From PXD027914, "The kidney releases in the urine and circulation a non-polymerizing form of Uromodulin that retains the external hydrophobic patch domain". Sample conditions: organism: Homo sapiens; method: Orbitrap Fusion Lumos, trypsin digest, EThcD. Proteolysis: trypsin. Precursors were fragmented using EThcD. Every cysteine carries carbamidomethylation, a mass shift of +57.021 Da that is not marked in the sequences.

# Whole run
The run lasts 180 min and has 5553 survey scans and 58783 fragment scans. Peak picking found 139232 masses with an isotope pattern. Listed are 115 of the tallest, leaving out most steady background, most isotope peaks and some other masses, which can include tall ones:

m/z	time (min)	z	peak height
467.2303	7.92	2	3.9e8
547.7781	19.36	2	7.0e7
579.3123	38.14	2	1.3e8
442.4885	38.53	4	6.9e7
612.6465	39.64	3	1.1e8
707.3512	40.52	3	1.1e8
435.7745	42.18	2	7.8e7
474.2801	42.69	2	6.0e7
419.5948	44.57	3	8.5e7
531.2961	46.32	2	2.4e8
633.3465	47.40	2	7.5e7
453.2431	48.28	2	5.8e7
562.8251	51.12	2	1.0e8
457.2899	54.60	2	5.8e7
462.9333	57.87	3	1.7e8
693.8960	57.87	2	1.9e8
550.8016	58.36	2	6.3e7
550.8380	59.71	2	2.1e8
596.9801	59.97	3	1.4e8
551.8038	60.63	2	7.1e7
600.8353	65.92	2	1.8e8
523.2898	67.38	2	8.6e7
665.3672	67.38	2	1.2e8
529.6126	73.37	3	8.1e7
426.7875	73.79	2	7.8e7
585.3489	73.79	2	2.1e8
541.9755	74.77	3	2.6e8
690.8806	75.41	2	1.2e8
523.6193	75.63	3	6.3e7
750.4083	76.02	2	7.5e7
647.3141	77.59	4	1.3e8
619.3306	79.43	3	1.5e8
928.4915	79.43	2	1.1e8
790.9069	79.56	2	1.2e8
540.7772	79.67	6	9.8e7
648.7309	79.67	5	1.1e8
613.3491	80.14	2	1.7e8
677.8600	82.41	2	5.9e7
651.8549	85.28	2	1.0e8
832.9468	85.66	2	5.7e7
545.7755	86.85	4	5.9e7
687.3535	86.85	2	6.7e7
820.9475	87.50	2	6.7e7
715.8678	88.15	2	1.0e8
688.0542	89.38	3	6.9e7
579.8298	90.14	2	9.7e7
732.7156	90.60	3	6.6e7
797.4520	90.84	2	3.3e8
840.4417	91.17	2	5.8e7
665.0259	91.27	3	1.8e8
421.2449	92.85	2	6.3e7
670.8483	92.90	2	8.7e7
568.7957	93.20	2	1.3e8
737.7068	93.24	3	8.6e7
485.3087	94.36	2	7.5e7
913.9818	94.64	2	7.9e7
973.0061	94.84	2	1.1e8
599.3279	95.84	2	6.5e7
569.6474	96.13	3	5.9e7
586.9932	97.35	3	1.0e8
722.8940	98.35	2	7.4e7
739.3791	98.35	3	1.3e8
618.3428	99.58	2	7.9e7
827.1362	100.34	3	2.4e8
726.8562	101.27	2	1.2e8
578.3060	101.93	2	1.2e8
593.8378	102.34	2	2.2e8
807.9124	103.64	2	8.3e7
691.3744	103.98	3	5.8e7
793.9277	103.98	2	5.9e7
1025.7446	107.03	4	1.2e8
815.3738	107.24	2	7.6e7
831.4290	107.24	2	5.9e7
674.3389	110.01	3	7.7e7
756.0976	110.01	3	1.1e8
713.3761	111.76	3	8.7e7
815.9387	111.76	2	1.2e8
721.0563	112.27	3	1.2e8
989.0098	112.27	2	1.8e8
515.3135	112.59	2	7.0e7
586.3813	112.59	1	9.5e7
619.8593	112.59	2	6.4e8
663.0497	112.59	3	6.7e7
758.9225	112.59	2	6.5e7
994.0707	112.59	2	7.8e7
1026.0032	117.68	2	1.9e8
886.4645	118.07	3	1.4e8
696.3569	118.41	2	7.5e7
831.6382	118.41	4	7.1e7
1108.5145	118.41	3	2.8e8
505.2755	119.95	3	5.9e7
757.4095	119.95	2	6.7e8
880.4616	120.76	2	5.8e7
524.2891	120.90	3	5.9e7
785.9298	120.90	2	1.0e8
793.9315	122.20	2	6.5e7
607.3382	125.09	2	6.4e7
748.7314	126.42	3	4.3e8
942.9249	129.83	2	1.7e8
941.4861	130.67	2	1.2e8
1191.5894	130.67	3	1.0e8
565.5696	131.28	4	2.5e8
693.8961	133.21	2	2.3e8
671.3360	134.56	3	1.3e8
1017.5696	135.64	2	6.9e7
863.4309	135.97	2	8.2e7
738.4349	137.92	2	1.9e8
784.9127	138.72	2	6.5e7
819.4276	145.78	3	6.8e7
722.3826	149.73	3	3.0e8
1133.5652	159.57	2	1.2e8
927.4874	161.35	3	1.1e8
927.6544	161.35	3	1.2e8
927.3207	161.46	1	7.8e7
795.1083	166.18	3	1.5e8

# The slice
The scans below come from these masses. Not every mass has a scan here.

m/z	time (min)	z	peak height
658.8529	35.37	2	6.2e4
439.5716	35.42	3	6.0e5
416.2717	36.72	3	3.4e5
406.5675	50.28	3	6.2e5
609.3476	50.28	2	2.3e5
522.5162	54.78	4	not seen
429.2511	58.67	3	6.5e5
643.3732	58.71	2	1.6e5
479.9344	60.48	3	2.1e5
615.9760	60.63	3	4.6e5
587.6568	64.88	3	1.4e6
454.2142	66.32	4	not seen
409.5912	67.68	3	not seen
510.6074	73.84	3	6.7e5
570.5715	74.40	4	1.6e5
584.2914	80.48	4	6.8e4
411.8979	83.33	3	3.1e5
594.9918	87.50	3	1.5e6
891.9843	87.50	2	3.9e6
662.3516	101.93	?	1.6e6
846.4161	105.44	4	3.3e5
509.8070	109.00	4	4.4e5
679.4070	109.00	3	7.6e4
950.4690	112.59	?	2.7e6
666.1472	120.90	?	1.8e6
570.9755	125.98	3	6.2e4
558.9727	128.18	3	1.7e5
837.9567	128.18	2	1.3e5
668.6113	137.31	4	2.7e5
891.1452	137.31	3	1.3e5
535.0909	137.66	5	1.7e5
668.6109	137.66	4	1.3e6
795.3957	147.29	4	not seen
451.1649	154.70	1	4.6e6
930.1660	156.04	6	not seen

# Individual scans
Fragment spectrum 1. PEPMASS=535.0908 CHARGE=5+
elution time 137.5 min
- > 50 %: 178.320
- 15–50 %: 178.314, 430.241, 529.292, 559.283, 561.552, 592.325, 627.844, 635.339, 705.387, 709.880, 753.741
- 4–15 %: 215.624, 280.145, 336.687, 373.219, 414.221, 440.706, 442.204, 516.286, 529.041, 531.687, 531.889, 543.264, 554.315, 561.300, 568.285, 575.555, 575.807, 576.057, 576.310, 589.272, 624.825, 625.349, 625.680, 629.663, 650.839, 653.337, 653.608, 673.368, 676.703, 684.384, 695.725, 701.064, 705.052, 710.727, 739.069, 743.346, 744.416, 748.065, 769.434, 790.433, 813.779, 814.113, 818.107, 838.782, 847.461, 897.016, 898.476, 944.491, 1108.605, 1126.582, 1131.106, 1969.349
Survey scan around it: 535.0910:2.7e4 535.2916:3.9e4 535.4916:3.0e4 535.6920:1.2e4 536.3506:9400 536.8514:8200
Identified fragments: y3 +PTR = 373.219 | y4 +G = 430.241 | y4++ = 215.624 | y5 +E = 559.283 | y5++ = 280.145 | y6++ +L = 336.687 | z4 = 414.221 | z5 +E = 543.264 | z7 +LL = 769.434 | z8 +E = 898.476 | z10 +LD = 1126.582 | z11++ +K = 627.844 | z12++ +L = 684.384 | z17++ = 897.016 | z21+++ = 744.416 | z23+++ +AH = 813.779 | z24+++ +T = 847.461 | b18+++ = 629.663 | b20+++ +LL = 705.052 | b21+++ +E = 748.065 | c4 = 442.204 | c5 +F = 589.272 | c7 +GP = 743.346 | c8++ +H = 440.706 | c11++ +LAA = 568.285 | c12++ +L = 624.825 | c13++ +G = 653.337 | c14++ +L = 709.880 | c15+++ +K = 516.286 | c17+++ +LD = 592.325 | c18+++ +E = 635.339 | c20+++ +LL = 710.727 | c21+++ +E = 753.741 | c24+++ +GPT = 838.782 | precursor-NH3^5 = 531.687 | precursor-NH3^5 isotope = 531.889 | z23+++ isotope = 814.113
Candidate sequences:
1. DTAHFGPHLAALGLKLDELLEGPTR (firm)

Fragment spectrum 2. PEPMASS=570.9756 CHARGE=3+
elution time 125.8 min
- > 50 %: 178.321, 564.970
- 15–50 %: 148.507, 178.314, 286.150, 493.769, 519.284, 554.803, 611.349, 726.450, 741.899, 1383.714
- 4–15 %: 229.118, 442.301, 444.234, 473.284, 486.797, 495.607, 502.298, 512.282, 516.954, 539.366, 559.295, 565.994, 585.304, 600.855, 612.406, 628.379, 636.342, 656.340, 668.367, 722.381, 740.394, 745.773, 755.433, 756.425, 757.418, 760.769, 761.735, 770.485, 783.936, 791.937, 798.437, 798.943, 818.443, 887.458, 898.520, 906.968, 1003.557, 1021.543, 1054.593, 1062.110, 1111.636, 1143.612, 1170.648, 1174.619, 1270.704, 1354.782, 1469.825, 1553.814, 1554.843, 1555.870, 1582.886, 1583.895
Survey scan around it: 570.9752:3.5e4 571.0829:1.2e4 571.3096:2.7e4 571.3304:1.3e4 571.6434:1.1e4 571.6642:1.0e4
Identified fragments: y8++ = 519.284 | y9++ +A = 554.803 | y10++ +L = 611.349 | y11++ +N = 668.367 | y12++ +F = 741.899 | z6 = 722.381 | z8 +WL = 1021.543 | b2 +EV = 229.118 | b12++ = 740.394 | c11 = 1383.714 | c13 +LG = 1553.814 | b5-H2O = 585.304 | b6-H2O = 656.340 | precursor-H2O+++ = 564.970
Candidate sequences:
1. EVFNLAWLQQHLGR (firm)
Likely co-fragmented peptide: INNAVVEFVNGIPVVK/3 at m/z 571.33, with y4 = 442.301 | b5 = 512.282 | y6 = 612.406 | y7 = 726.450 | b8 = 887.458

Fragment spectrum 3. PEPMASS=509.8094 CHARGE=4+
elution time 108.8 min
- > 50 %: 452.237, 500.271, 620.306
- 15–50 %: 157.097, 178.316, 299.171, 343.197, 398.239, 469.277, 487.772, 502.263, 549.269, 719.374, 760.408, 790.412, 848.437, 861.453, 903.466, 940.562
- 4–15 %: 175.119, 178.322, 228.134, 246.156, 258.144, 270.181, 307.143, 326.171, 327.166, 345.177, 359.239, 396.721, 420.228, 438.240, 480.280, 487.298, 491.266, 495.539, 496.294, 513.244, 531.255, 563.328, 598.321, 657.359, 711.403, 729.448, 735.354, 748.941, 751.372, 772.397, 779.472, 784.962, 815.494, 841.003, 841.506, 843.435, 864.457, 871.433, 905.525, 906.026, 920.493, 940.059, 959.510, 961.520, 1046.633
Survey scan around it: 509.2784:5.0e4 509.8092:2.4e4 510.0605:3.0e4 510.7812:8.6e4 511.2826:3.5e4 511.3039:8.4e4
Identified fragments: y1 +R = 175.119 | y4 +ALH = 496.294 | z4 = 480.280 | z14++ = 748.941 | z16++ +LA = 841.003 | z17++ +E = 905.525 | c10 = 1046.633 | c15++ = 779.472 | c18++ +ALH = 940.059 | z16++ isotope = 841.506 | z17++ isotope = 906.026 | c18++ isotope = 940.562
Candidate sequences:
1. LPELAHGVLVVPITTALHR (good)

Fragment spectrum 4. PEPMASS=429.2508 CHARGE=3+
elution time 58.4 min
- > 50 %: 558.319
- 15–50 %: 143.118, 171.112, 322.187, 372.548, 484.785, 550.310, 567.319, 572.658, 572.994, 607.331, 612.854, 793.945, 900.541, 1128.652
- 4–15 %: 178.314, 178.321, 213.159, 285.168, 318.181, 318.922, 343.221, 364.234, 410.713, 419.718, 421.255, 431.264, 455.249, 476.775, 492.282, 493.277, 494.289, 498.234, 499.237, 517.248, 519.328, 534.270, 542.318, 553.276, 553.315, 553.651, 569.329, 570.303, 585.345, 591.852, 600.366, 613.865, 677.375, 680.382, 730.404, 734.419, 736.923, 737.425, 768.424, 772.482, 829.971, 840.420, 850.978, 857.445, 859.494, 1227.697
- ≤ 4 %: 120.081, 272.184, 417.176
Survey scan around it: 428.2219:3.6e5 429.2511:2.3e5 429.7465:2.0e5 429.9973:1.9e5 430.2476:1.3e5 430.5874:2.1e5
Identified fragments: y8++ = 484.785 | y9++ +F = 558.319 | y9+++ = 372.548 | z2 +IR = 272.184 | z6 = 768.424 | z8++ +LA = 476.775 | z9++ +F = 550.310 | b2 +GI = 171.112 | b3 +F = 318.181 | b4 +L = 431.264 | c5 = 519.328 | c7 +RP = 772.482 | c8 +Q = 900.541 | c10 +DI = 1128.652 | a2 = 143.118 | immonium F = 120.081
Candidate sequences:
1. GIFLARPQDIR (firm)

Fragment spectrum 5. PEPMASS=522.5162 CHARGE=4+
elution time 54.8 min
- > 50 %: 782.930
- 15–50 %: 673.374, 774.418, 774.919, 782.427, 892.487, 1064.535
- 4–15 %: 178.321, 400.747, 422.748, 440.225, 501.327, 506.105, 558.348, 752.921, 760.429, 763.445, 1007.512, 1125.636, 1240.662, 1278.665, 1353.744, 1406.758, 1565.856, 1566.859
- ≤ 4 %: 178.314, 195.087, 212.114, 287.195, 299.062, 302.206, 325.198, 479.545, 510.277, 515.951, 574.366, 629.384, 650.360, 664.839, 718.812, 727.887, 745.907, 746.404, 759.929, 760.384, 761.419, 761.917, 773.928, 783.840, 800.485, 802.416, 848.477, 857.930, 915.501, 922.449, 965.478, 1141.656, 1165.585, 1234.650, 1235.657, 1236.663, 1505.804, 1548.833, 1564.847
Identified fragments: y7 = 892.487 | z11++ = 664.839 | z16++ = 922.449 | c7 = 760.384 | c17++ = 965.478
Candidate sequences:
1. INEVTADSVHEIKYDPTR (good)

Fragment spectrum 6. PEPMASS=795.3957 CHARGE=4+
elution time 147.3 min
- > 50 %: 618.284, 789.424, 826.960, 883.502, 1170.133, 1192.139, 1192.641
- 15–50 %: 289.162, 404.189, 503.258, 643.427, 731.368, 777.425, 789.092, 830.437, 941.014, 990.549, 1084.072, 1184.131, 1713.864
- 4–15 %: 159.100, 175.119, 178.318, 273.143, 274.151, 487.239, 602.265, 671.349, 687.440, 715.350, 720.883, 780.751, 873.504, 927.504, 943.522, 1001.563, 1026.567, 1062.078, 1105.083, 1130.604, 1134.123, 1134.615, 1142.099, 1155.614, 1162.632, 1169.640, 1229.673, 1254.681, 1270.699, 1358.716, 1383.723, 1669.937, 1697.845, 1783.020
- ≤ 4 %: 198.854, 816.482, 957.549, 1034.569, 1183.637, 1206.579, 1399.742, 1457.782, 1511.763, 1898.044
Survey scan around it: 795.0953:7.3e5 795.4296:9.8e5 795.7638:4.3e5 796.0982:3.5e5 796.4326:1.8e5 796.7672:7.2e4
Identified fragments: y1 +R = 175.119 | y5 = 671.349 | z1 +R = 159.100 | c21++ = 1206.579
Candidate sequences:
1. IELPEYTDEIFHGYLPDAHPGLIYGYR (tentative)
Likely co-fragmented peptide: VTDILKEGQEVEVLVLDVDNR/3 at m/z 795.09, with y2 = 289.162 | y3 = 404.189 | y4 = 503.258 | y5 = 618.284 | y6 = 731.368 | y7 = 830.437 | y8 = 943.522 | y11 = 1270.699 | y12 = 1399.742 | y15 = 1713.864

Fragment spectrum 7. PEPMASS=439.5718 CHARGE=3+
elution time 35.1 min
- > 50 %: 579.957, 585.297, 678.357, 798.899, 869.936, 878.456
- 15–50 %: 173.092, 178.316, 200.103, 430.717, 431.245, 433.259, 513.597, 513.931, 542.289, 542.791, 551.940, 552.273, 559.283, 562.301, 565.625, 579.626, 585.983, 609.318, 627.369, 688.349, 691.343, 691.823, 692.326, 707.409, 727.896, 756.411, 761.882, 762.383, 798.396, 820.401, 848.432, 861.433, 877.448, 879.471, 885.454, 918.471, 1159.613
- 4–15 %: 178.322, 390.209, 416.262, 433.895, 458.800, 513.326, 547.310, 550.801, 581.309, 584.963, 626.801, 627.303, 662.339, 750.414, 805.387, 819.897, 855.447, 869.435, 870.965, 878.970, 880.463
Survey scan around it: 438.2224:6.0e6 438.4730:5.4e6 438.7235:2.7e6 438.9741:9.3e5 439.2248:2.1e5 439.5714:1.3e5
Identified fragments: y3 +QLR = 416.262 | y10++ = 609.318 | z4 = 513.326 | z5 +N = 627.369 | z6 +E = 756.411 | z7 +E = 885.454 | c4 = 433.259 | c5 +E = 562.301 | c6 +E = 691.343 | c7 +N = 805.387 | c8 +I = 918.471 | c10 +QL = 1159.613 | precursor-NH3+++ = 433.895
Candidate sequences:
1. VGMKEENIQLR (firm)

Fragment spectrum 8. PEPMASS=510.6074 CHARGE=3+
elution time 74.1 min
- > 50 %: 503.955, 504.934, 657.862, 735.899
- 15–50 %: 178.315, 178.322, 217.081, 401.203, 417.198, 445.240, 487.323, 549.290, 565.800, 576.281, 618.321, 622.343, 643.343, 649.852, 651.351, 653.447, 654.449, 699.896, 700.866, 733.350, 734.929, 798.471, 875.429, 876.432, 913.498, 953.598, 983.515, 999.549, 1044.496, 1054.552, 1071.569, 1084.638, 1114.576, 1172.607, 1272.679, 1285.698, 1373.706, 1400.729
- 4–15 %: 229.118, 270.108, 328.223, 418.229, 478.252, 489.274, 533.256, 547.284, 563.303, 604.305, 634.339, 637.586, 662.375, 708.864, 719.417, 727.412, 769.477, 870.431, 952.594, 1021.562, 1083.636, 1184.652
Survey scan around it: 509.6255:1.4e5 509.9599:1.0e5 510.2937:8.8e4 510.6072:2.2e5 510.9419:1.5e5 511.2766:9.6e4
Identified fragments: no ion series assigned
Candidate sequences: no confident match

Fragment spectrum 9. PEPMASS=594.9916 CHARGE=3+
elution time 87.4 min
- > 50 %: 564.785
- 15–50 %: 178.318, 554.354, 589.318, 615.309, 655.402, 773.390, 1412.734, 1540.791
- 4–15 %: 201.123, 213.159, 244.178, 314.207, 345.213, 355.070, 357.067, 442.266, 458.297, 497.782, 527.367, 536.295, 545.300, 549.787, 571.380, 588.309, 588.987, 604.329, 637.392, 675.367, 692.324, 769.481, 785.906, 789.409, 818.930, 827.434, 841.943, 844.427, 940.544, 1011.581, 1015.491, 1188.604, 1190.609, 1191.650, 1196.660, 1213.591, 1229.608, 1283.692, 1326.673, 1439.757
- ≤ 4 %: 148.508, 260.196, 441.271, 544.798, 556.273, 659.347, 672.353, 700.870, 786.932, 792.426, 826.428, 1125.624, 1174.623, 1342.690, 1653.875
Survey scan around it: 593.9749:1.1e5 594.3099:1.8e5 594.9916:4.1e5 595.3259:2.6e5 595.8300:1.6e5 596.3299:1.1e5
Identified fragments: y2 +LK = 260.196 | y5 +SEQ = 604.329 | y6 +A = 675.367 | y7 +N = 789.409 | y11++ = 564.785 | y12 +T = 1229.608 | y12++ = 615.309 | y13 +L = 1342.690 | y15++ +DL = 785.906 | z2 +LK = 244.178 | z5 +SEQ = 588.309 | z6 +A = 659.347 | z7 +N = 773.390 | z8 +A = 844.427 | z10 +GN = 1015.491 | z12 +TP = 1213.591 | z13 +L = 1326.673 | z14 +L = 1439.757 | z16++ +VD = 827.434 | b2 +IV = 213.159 | b4 +DL = 441.271 | b5 +L = 554.354 | b6 +T = 655.402 | c3 +IVD = 345.213 | c4 +L = 458.297 | c5 +L = 571.380 | c7 +TP = 769.481 | c9 +GN = 940.544 | c10 +A = 1011.581 | c11 +N = 1125.624 | c12 +A = 1196.660 | c13 +S = 1283.692 | c14 +E = 1412.734 | c15 +Q = 1540.791 | c16 +L = 1653.875 | y11-NH3++ = 556.273 | y16-H2O++ = 826.428 | b6-H2O = 637.392 | precursor-H2O+++ = 588.987 | precursor-NH3+++ = 589.318
Candidate sequences:
1. IVDLLTPGNANASEQLK (firm)

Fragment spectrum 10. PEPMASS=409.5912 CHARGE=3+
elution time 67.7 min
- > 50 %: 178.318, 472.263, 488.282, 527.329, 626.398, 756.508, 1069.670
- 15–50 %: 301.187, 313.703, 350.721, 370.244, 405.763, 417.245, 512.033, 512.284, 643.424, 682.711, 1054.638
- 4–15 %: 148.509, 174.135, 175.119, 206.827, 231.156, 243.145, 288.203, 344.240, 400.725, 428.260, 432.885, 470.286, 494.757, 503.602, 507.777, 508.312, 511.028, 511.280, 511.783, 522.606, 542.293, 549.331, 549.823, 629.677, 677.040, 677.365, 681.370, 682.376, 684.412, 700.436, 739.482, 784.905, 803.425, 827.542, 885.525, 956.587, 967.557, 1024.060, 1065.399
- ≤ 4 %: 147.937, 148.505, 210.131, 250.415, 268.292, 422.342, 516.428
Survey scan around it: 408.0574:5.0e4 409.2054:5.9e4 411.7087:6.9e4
Identified fragments: y1 +R = 175.119 | y2 +I = 288.203 | y3 +E = 417.245 | y4 +A = 488.282 | y5++ +L = 301.187 | y6 +V = 700.436 | y6++ = 350.721 | z4 = 472.263 | z6 +VL = 684.412 | z10 = 1054.638 | b4 = 428.260 | b5 +V = 527.329 | b6 +V = 626.398 | b6++ = 313.703 | b7 +L = 739.482 | b7++ = 370.244 | b8++ +A = 405.763 | b9++ +E = 470.286 | c1 +R = 174.135 | c2 +G = 231.156 | c3 +I = 344.240 | c6 +TVV = 643.424 | c7 +L = 756.508 | c8 +A = 827.542 | c9 +E = 956.587 | c10 +I = 1069.670
Candidate sequences:
1. RGITVVLAEIR (firm)

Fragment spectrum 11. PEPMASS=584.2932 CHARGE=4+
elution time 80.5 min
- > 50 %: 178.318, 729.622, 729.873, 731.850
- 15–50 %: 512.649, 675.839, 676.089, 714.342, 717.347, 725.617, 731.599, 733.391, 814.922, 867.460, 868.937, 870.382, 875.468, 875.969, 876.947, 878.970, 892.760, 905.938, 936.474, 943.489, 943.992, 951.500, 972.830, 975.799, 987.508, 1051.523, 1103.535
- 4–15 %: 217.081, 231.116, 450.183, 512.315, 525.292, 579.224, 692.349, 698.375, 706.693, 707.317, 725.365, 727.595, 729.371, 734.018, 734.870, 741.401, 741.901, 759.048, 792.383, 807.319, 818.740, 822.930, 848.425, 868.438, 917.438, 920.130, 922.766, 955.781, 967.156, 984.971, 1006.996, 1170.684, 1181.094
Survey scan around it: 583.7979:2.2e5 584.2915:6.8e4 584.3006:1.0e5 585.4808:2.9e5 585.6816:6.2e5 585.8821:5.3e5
Identified fragments: y15++ = 741.401 | y16++ +Y = 822.930 | y18++ +EK = 951.500 | y20+++ +ES = 706.693 | z5 = 525.292 | z15++ = 733.391 | z16++ +Y = 814.922 | z17++ +K = 878.970 | z18++ +E = 943.489 | z20++ +ES = 1051.523 | b2 +TD = 217.081 | c4 = 450.183 | c5 +E = 579.224 | c6 +K = 707.317 | c7 +Y = 870.382 | c16++ = 848.425 | c17++ +D = 905.938 | c19++ +TG = 984.971 | b14-NH3++ = 717.347 | y15++ isotope = 741.901 | z18++ isotope = 943.992
Candidate sequences:
1. TDESEKYAAGLTALDIDTGHVK (good)

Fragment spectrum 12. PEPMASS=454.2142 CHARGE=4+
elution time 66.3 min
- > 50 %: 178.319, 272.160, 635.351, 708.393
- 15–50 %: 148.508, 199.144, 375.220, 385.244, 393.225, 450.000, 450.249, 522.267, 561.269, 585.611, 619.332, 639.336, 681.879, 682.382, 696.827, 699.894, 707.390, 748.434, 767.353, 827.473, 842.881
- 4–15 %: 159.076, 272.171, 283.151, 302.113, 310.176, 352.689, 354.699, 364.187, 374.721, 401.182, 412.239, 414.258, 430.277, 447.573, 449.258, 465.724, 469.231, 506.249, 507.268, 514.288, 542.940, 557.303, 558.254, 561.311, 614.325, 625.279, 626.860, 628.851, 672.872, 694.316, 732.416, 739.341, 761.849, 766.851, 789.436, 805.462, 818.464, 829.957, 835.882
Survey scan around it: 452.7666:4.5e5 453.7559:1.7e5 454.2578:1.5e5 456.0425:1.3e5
Identified fragments: y2 +YK = 310.176 | y11++ = 625.279 | z6 = 694.316 | z8++ +VH = 465.724 | z13++ = 766.851 | c3 +AGH = 283.151 | c4 +W = 469.231 | c6 +LG = 639.336 | c10++ = 561.269 | c13++ +DVG = 696.827 | c15++ +EY = 842.881 | z13++ isotope = 767.353
Candidate sequences:
1. AGHWLGMDVHDVGEYK (firm)

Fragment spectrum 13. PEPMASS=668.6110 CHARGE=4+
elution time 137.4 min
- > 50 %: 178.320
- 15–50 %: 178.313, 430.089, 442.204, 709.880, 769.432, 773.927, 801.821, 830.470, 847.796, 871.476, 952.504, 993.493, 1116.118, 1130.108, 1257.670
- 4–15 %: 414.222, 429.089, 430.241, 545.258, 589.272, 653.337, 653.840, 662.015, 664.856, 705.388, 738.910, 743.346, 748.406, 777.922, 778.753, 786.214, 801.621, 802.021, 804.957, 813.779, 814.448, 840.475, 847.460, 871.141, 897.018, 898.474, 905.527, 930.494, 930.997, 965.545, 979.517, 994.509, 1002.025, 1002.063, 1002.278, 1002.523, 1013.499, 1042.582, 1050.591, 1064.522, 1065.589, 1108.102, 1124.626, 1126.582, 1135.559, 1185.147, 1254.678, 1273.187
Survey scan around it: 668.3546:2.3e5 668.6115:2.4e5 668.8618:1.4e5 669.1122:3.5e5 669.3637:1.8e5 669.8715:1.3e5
Same neutral mass as scan 1, in a different charge state and at about the same time. Recurring here: that scan's y4, z4, z7, z8, z10, z17++, z23+++ and z24+++.
Identified fragments: y4 = 430.241 | y20++ = 1050.591 | z4 = 414.222 | z7 +LLE = 769.432 | z8 +E = 898.474 | z9 +D = 1013.499 | z10 +L = 1126.582 | z11 +K = 1254.678 | z15++ = 804.957 | z16++ +A = 840.475 | z17++ +L = 897.018 | z18++ +H = 965.545 | z20++ +GP = 1042.582 | z21++ +F = 1116.118 | z23+++ +AH = 813.779 | z24+++ +T = 847.460 | c4 = 442.204 | c5 +F = 589.272 | c7 +GP = 743.346 | c9 +HL = 993.493 | c10 +A = 1064.522 | c11 +A = 1135.559 | c13++ +LG = 653.337 | c14++ +L = 709.880 | c15++ +K = 773.927 | c16++ +L = 830.470 | c18++ +DE = 952.504 | c20++ +LL = 1065.589 | c21++ +E = 1130.108 | c24++ +GPT = 1257.670 | c13++ isotope = 653.840
Candidate sequences:
1. DTAHFGPHLAALGLKLDELLEGPTR (firm)

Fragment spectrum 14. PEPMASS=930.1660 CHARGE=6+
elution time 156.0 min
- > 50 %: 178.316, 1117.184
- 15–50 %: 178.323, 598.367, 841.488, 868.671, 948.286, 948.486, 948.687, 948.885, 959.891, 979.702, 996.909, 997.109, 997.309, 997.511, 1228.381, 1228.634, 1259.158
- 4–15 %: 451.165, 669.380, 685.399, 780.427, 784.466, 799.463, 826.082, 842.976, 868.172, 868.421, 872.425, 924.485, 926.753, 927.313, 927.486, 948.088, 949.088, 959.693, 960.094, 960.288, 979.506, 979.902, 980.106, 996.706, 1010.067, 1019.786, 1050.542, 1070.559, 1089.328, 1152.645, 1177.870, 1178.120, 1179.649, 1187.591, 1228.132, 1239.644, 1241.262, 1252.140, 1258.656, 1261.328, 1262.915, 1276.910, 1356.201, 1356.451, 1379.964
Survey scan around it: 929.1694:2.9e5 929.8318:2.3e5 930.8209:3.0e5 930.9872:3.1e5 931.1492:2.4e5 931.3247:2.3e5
Identified fragments: no ion series assigned
Candidate sequences: unidentified

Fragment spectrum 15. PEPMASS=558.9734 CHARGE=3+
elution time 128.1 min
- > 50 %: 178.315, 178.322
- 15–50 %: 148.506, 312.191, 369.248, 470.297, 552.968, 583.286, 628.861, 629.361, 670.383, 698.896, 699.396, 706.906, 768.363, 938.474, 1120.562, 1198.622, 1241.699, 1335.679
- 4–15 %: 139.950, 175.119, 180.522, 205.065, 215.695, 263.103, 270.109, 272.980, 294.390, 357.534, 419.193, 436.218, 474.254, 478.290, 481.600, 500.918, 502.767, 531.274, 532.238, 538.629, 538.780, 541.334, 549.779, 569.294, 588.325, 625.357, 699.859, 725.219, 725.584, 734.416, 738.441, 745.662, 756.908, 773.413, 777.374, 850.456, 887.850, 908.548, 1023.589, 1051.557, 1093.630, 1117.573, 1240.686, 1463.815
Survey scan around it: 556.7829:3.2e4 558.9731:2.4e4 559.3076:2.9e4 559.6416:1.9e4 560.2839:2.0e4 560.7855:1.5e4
Identified fragments: y11++ = 628.861 | y13++ +GV = 706.906 | z4 = 478.290 | z5 +F = 625.357 | z6 +L = 738.441 | z8 +AV = 908.548 | z10 +AN = 1093.630 | z11 +F = 1240.686 | z12++ +V = 670.383 | z13++ +G = 698.896 | b2 +FD = 263.103 | b4 +GV = 419.193 | c4 = 436.218 | c5 +F = 583.286 | c7 +AN = 768.363 | c9 +AV = 938.474 | c10 +L = 1051.557 | c11 +F = 1198.622 | c12 +H = 1335.679 | c14++ +IP = 773.413 | z11+H = 1241.699 | precursor-H2O+++ = 552.968 | z13++ isotope = 699.396
Candidate sequences:
1. FDGVFANAVLFHIPK (firm)

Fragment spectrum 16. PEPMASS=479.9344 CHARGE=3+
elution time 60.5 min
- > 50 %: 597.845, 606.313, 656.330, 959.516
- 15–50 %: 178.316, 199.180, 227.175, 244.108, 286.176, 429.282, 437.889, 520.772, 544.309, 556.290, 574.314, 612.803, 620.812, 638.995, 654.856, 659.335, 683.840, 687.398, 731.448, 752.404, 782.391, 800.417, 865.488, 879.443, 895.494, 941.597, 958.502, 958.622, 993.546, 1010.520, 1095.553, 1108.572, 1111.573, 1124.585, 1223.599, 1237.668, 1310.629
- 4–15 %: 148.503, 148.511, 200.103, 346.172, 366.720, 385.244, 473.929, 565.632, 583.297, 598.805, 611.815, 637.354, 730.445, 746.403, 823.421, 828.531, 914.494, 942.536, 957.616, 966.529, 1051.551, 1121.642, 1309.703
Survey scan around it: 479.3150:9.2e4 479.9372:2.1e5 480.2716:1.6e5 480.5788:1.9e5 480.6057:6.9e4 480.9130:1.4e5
Identified fragments: y11++ = 606.313 | z5 = 574.314 | z6 +L = 687.398 | z8 +HA = 895.494 | z9 +D = 1010.520 | b2 +II = 227.175 | c4 = 429.282 | c5 +D = 544.309 | c7 +HA = 752.404 | c8 +L = 865.488 | c9 +Q = 993.546 | c10 +M = 1124.585 | c11 +I = 1237.668 | c12++ +A = 654.856 | b9-H2O = 958.502 | a2 = 199.180 | precursor-H2O+++ = 473.929
Candidate sequences:
1. IIGQDHALQMIAK (firm)

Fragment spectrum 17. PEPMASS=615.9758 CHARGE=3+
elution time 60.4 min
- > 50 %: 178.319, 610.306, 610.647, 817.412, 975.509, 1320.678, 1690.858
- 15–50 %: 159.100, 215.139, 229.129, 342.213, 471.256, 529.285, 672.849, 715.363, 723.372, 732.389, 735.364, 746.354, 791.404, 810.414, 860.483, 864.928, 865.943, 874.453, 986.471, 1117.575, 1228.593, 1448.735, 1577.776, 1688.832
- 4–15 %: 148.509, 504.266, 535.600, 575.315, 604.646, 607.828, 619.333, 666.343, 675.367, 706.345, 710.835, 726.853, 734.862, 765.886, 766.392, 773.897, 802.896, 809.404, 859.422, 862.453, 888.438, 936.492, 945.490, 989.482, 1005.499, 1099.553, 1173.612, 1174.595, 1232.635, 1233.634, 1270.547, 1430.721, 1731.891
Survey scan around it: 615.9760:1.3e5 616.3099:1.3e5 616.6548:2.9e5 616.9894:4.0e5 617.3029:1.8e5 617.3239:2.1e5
Identified fragments: y12++ = 734.862 | y13++ +I = 791.404 | z1 +R = 159.100 | z5 = 619.333 | z12++ = 726.853 | z14++ +YI = 864.928 | b12++ = 706.345 | c6 = 666.343 | c8 +NR = 936.492 | c9 +Y = 1099.553 | c10 +E = 1228.593 | c14 = 1688.832 | b13-NH3++ = 746.354 | precursor-NH3+++ = 610.306 | y12++ isotope = 735.364
Candidate sequences:
1. TYIAAENRYESIPYR (firm)

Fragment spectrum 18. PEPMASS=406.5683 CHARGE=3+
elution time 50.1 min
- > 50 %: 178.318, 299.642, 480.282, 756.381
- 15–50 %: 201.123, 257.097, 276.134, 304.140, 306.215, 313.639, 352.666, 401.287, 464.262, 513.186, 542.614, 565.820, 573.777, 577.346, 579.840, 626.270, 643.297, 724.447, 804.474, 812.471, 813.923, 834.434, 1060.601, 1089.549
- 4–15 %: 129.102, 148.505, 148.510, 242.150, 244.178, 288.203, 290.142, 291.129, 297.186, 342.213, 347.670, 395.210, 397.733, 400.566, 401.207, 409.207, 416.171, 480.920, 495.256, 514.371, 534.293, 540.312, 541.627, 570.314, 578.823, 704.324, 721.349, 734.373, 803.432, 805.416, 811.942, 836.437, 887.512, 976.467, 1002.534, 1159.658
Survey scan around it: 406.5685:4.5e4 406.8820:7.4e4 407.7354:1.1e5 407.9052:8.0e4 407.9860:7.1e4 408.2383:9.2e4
Identified fragments: y2 +IR = 288.203 | y3 +L = 401.287 | y4 +L = 514.371 | y5++ +P = 306.215 | z6 = 724.447 | z7 +Y = 887.512 | z8 +D = 1002.534 | z9++ +K = 565.820 | b5++ = 304.140 | b6 +P = 704.324 | b6++ = 352.666 | b7++ +L = 409.207 | c4 = 495.256 | c6 +EP = 721.349 | c7 +L = 834.434 | c9 +LI = 1060.601 | precursor-H2O+++ = 400.566
Candidate sequences:
1. AKDYEPLLIR (good)
2. AKDYEPLIIR (speculative)
The sequence fits with Ile and with Leu.

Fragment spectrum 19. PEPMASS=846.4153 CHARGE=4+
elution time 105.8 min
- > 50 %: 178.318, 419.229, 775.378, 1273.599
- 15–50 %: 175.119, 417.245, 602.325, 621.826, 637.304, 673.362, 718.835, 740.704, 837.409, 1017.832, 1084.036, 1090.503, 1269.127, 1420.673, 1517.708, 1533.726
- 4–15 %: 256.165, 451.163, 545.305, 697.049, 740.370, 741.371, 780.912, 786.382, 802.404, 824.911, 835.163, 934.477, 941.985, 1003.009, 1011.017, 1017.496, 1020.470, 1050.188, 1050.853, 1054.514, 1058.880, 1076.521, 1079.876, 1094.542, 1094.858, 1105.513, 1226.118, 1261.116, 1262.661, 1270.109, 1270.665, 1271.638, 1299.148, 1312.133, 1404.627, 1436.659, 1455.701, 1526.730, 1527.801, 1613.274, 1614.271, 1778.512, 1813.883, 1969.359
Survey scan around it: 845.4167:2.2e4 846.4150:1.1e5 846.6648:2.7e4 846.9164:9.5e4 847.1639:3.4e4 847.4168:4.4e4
Identified fragments: no ion series assigned
Candidate sequences: none found

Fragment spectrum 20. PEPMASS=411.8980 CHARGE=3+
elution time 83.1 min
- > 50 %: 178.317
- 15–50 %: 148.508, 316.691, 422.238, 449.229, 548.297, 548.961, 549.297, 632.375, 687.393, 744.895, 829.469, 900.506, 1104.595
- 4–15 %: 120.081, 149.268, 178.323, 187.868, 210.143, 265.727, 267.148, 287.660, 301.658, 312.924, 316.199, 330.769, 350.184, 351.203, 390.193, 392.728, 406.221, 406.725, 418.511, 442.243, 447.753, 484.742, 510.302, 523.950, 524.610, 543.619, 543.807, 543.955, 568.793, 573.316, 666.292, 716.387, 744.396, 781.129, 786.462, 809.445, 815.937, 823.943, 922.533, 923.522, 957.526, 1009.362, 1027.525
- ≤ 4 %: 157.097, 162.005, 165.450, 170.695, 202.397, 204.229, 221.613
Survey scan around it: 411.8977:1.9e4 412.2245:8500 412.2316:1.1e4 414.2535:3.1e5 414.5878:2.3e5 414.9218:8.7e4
Identified fragments: y3 +GFK = 351.203 | y4 +A = 422.238 | y6 +PL = 632.375 | y6++ = 316.691 | y10++ = 543.807 | z4 = 406.221 | z7 +APL = 687.393 | z8 +V = 786.462 | z9 +H = 923.522 | b5++ = 301.658 | b6++ +P = 350.184 | b7++ +L = 406.725 | b8++ +A = 442.243 | c3 +FFH = 449.229 | c4 +V = 548.297 | c6 +AP = 716.387 | c7 +L = 829.469 | c8 +A = 900.506 | c9 +G = 957.526 | c10 +F = 1104.595 | a2 = 267.148 | immonium F = 120.081
Candidate sequences:
1. FFHVAPLAGFK (firm)

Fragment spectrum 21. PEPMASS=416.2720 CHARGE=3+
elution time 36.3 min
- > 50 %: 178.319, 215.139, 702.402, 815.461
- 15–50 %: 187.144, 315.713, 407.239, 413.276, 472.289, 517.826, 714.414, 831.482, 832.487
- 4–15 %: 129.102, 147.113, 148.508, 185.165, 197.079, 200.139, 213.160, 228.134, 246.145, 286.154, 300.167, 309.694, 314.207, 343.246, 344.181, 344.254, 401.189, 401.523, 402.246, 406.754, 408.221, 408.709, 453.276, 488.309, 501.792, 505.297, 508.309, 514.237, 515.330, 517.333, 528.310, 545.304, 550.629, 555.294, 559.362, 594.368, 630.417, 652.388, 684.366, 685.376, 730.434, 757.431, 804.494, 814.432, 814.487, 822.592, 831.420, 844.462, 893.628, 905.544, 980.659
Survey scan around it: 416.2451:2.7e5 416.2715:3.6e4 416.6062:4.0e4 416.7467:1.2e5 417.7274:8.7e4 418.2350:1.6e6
Identified fragments: y1 +K = 147.113 | y9++ = 517.826 | z6 = 652.388 | z8 +RP = 905.544 | z8++ = 453.276 | b2 +LV = 213.160 | c7 = 822.592 | c8 +A = 893.628 | c9 +S = 980.659 | c10++ +H = 559.362 | y1-H2O = 129.102 | a2 = 185.165
Candidate sequences:
1. LVLRPLIASHK (good)
Likely co-fragmented peptide: TLEEIVK/2 at m/z 416.25, with b2 = 215.139 | b3 = 344.181 | y4 = 488.309 | b6 = 685.376 | y6 = 730.434

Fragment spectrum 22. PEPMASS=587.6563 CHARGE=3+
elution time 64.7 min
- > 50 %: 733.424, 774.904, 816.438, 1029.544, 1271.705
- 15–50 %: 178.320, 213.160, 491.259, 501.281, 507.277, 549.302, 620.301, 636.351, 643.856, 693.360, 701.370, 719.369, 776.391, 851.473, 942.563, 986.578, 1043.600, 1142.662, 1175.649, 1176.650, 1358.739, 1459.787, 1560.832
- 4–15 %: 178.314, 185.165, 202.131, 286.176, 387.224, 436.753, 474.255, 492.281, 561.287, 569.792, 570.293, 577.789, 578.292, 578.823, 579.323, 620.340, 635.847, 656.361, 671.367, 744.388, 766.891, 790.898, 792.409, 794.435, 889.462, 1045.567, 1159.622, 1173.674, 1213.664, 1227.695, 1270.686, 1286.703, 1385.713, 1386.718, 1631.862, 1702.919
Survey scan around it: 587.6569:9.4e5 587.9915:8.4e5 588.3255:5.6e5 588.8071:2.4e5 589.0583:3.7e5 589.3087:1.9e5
Identified fragments: y5 = 507.277 | y8 +GVE = 792.409 | y9 +P = 889.462 | y10 +R = 1045.567 | y13 +GAL = 1286.703 | y13++ = 643.856 | y14++ +D = 701.370 | y15++ +F = 774.904 | z2 +AK = 202.131 | z5 +STT = 491.259 | z6 +E = 620.301 | z7 +V = 719.369 | z8 +G = 776.391 | z10 +RP = 1029.544 | z12 +AL = 1213.664 | z13 +G = 1270.686 | z13++ = 635.847 | z14 +D = 1385.713 | z14++ = 693.360 | z15++ +F = 766.891 | b2 +IV = 213.160 | b8++ = 436.753 | b13++ = 671.367 | c4 = 492.281 | c5 +G = 549.302 | c6 +A = 620.340 | c7 +L = 733.424 | c9 +RP = 986.578 | c10 +G = 1043.600 | c11 +V = 1142.662 | c12 +E = 1271.705 | c13 +S = 1358.739 | c14 +T = 1459.787 | c15 +T = 1560.832 | c16 +A = 1631.862 | c16++ = 816.438 | z14+H = 1386.718 | a2 = 185.165
Candidate sequences:
1. IVFDGALRPGVESTTAK (firm)

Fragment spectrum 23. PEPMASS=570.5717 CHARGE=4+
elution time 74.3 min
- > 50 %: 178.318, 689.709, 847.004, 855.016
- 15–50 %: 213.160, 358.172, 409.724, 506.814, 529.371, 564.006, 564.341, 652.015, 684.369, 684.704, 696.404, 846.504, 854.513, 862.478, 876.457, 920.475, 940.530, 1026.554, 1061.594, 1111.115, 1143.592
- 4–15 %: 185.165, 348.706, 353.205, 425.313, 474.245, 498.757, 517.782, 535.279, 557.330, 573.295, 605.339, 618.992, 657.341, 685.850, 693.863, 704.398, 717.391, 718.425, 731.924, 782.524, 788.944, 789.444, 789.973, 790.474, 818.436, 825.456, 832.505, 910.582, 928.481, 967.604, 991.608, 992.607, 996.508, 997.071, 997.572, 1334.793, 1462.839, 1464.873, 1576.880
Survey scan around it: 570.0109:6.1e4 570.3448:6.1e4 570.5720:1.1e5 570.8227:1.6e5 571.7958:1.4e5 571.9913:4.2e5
Identified fragments: y12++ = 693.863 | y16+++ = 618.992 | y17+++ +V = 652.015 | y18+++ +L = 689.709 | z4 = 557.330 | z5 +F = 704.398 | z6 +N = 818.436 | z6++ = 409.724 | z7++ +E = 474.245 | z9++ +TP = 573.295 | z11++ +AP = 657.341 | z12++ +G = 685.850 | z15++ +RPQ = 876.457 | z18+++ +LVS = 684.369 | z19+++ +V = 717.391 | b2 +IV = 213.160 | b4 +LV = 425.313 | c5 = 529.371 | c7 +RP = 782.524 | c8 +Q = 910.582 | c9 +G = 967.604 | c14 = 1462.839 | c14++ = 731.924 | c15 +N = 1576.880 | c15++ = 788.944 | c16++ +F = 862.478 | c17++ +R = 940.530 | c18++ +L = 997.071 | c19++ +E = 1061.594 | y9-H2O = 1143.592 | a2 = 185.165 | z18+++ isotope = 684.704 | c18++ isotope = 997.572
Candidate sequences:
1. IVLVSRPQGAPTPENFRLER (firm)

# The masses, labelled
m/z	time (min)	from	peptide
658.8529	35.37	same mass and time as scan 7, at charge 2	VGMKEENIQLR
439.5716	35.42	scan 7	VGMKEENIQLR
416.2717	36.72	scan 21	LVLRPLIASHK
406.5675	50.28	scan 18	AKDYEPLLIR
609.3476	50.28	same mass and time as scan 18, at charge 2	AKDYEPLLIR
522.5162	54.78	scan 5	INEVTADSVHEIKYDPTR
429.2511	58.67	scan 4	GIFLARPQDIR
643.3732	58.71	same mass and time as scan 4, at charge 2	GIFLARPQDIR
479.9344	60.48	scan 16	IIGQDHALQMIAK
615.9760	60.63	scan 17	TYIAAENRYESIPYR
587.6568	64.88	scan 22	IVFDGALRPGVESTTAK
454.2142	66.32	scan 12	AGHWLGMDVHDVGEYK
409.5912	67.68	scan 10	RGITVVLAEIR
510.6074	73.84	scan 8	unknown
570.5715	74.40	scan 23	IVLVSRPQGAPTPENFRLER
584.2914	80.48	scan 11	TDESEKYAAGLTALDIDTGHVK
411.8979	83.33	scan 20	FFHVAPLAGFK
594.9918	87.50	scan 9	IVDLLTPGNANASEQLK
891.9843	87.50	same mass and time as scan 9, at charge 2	IVDLLTPGNANASEQLK
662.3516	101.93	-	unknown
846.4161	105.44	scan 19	unknown
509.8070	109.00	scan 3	LPELAHGVLVVPITTALHR
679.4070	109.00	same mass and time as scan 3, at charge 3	LPELAHGVLVVPITTALHR
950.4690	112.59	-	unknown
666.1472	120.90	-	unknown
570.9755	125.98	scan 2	EVFNLAWLQQHLGR
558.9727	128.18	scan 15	FDGVFANAVLFHIPK
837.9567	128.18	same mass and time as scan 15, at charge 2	FDGVFANAVLFHIPK
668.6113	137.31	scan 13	DTAHFGPHLAALGLKLDELLEGPTR
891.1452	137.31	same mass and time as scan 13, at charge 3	DTAHFGPHLAALGLKLDELLEGPTR
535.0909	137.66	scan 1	DTAHFGPHLAALGLKLDELLEGPTR
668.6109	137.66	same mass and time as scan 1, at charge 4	DTAHFGPHLAALGLKLDELLEGPTR
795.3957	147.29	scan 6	IELPEYTDEIFHGYLPDAHPGLIYGYR (uncertain)
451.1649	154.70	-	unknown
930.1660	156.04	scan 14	unknown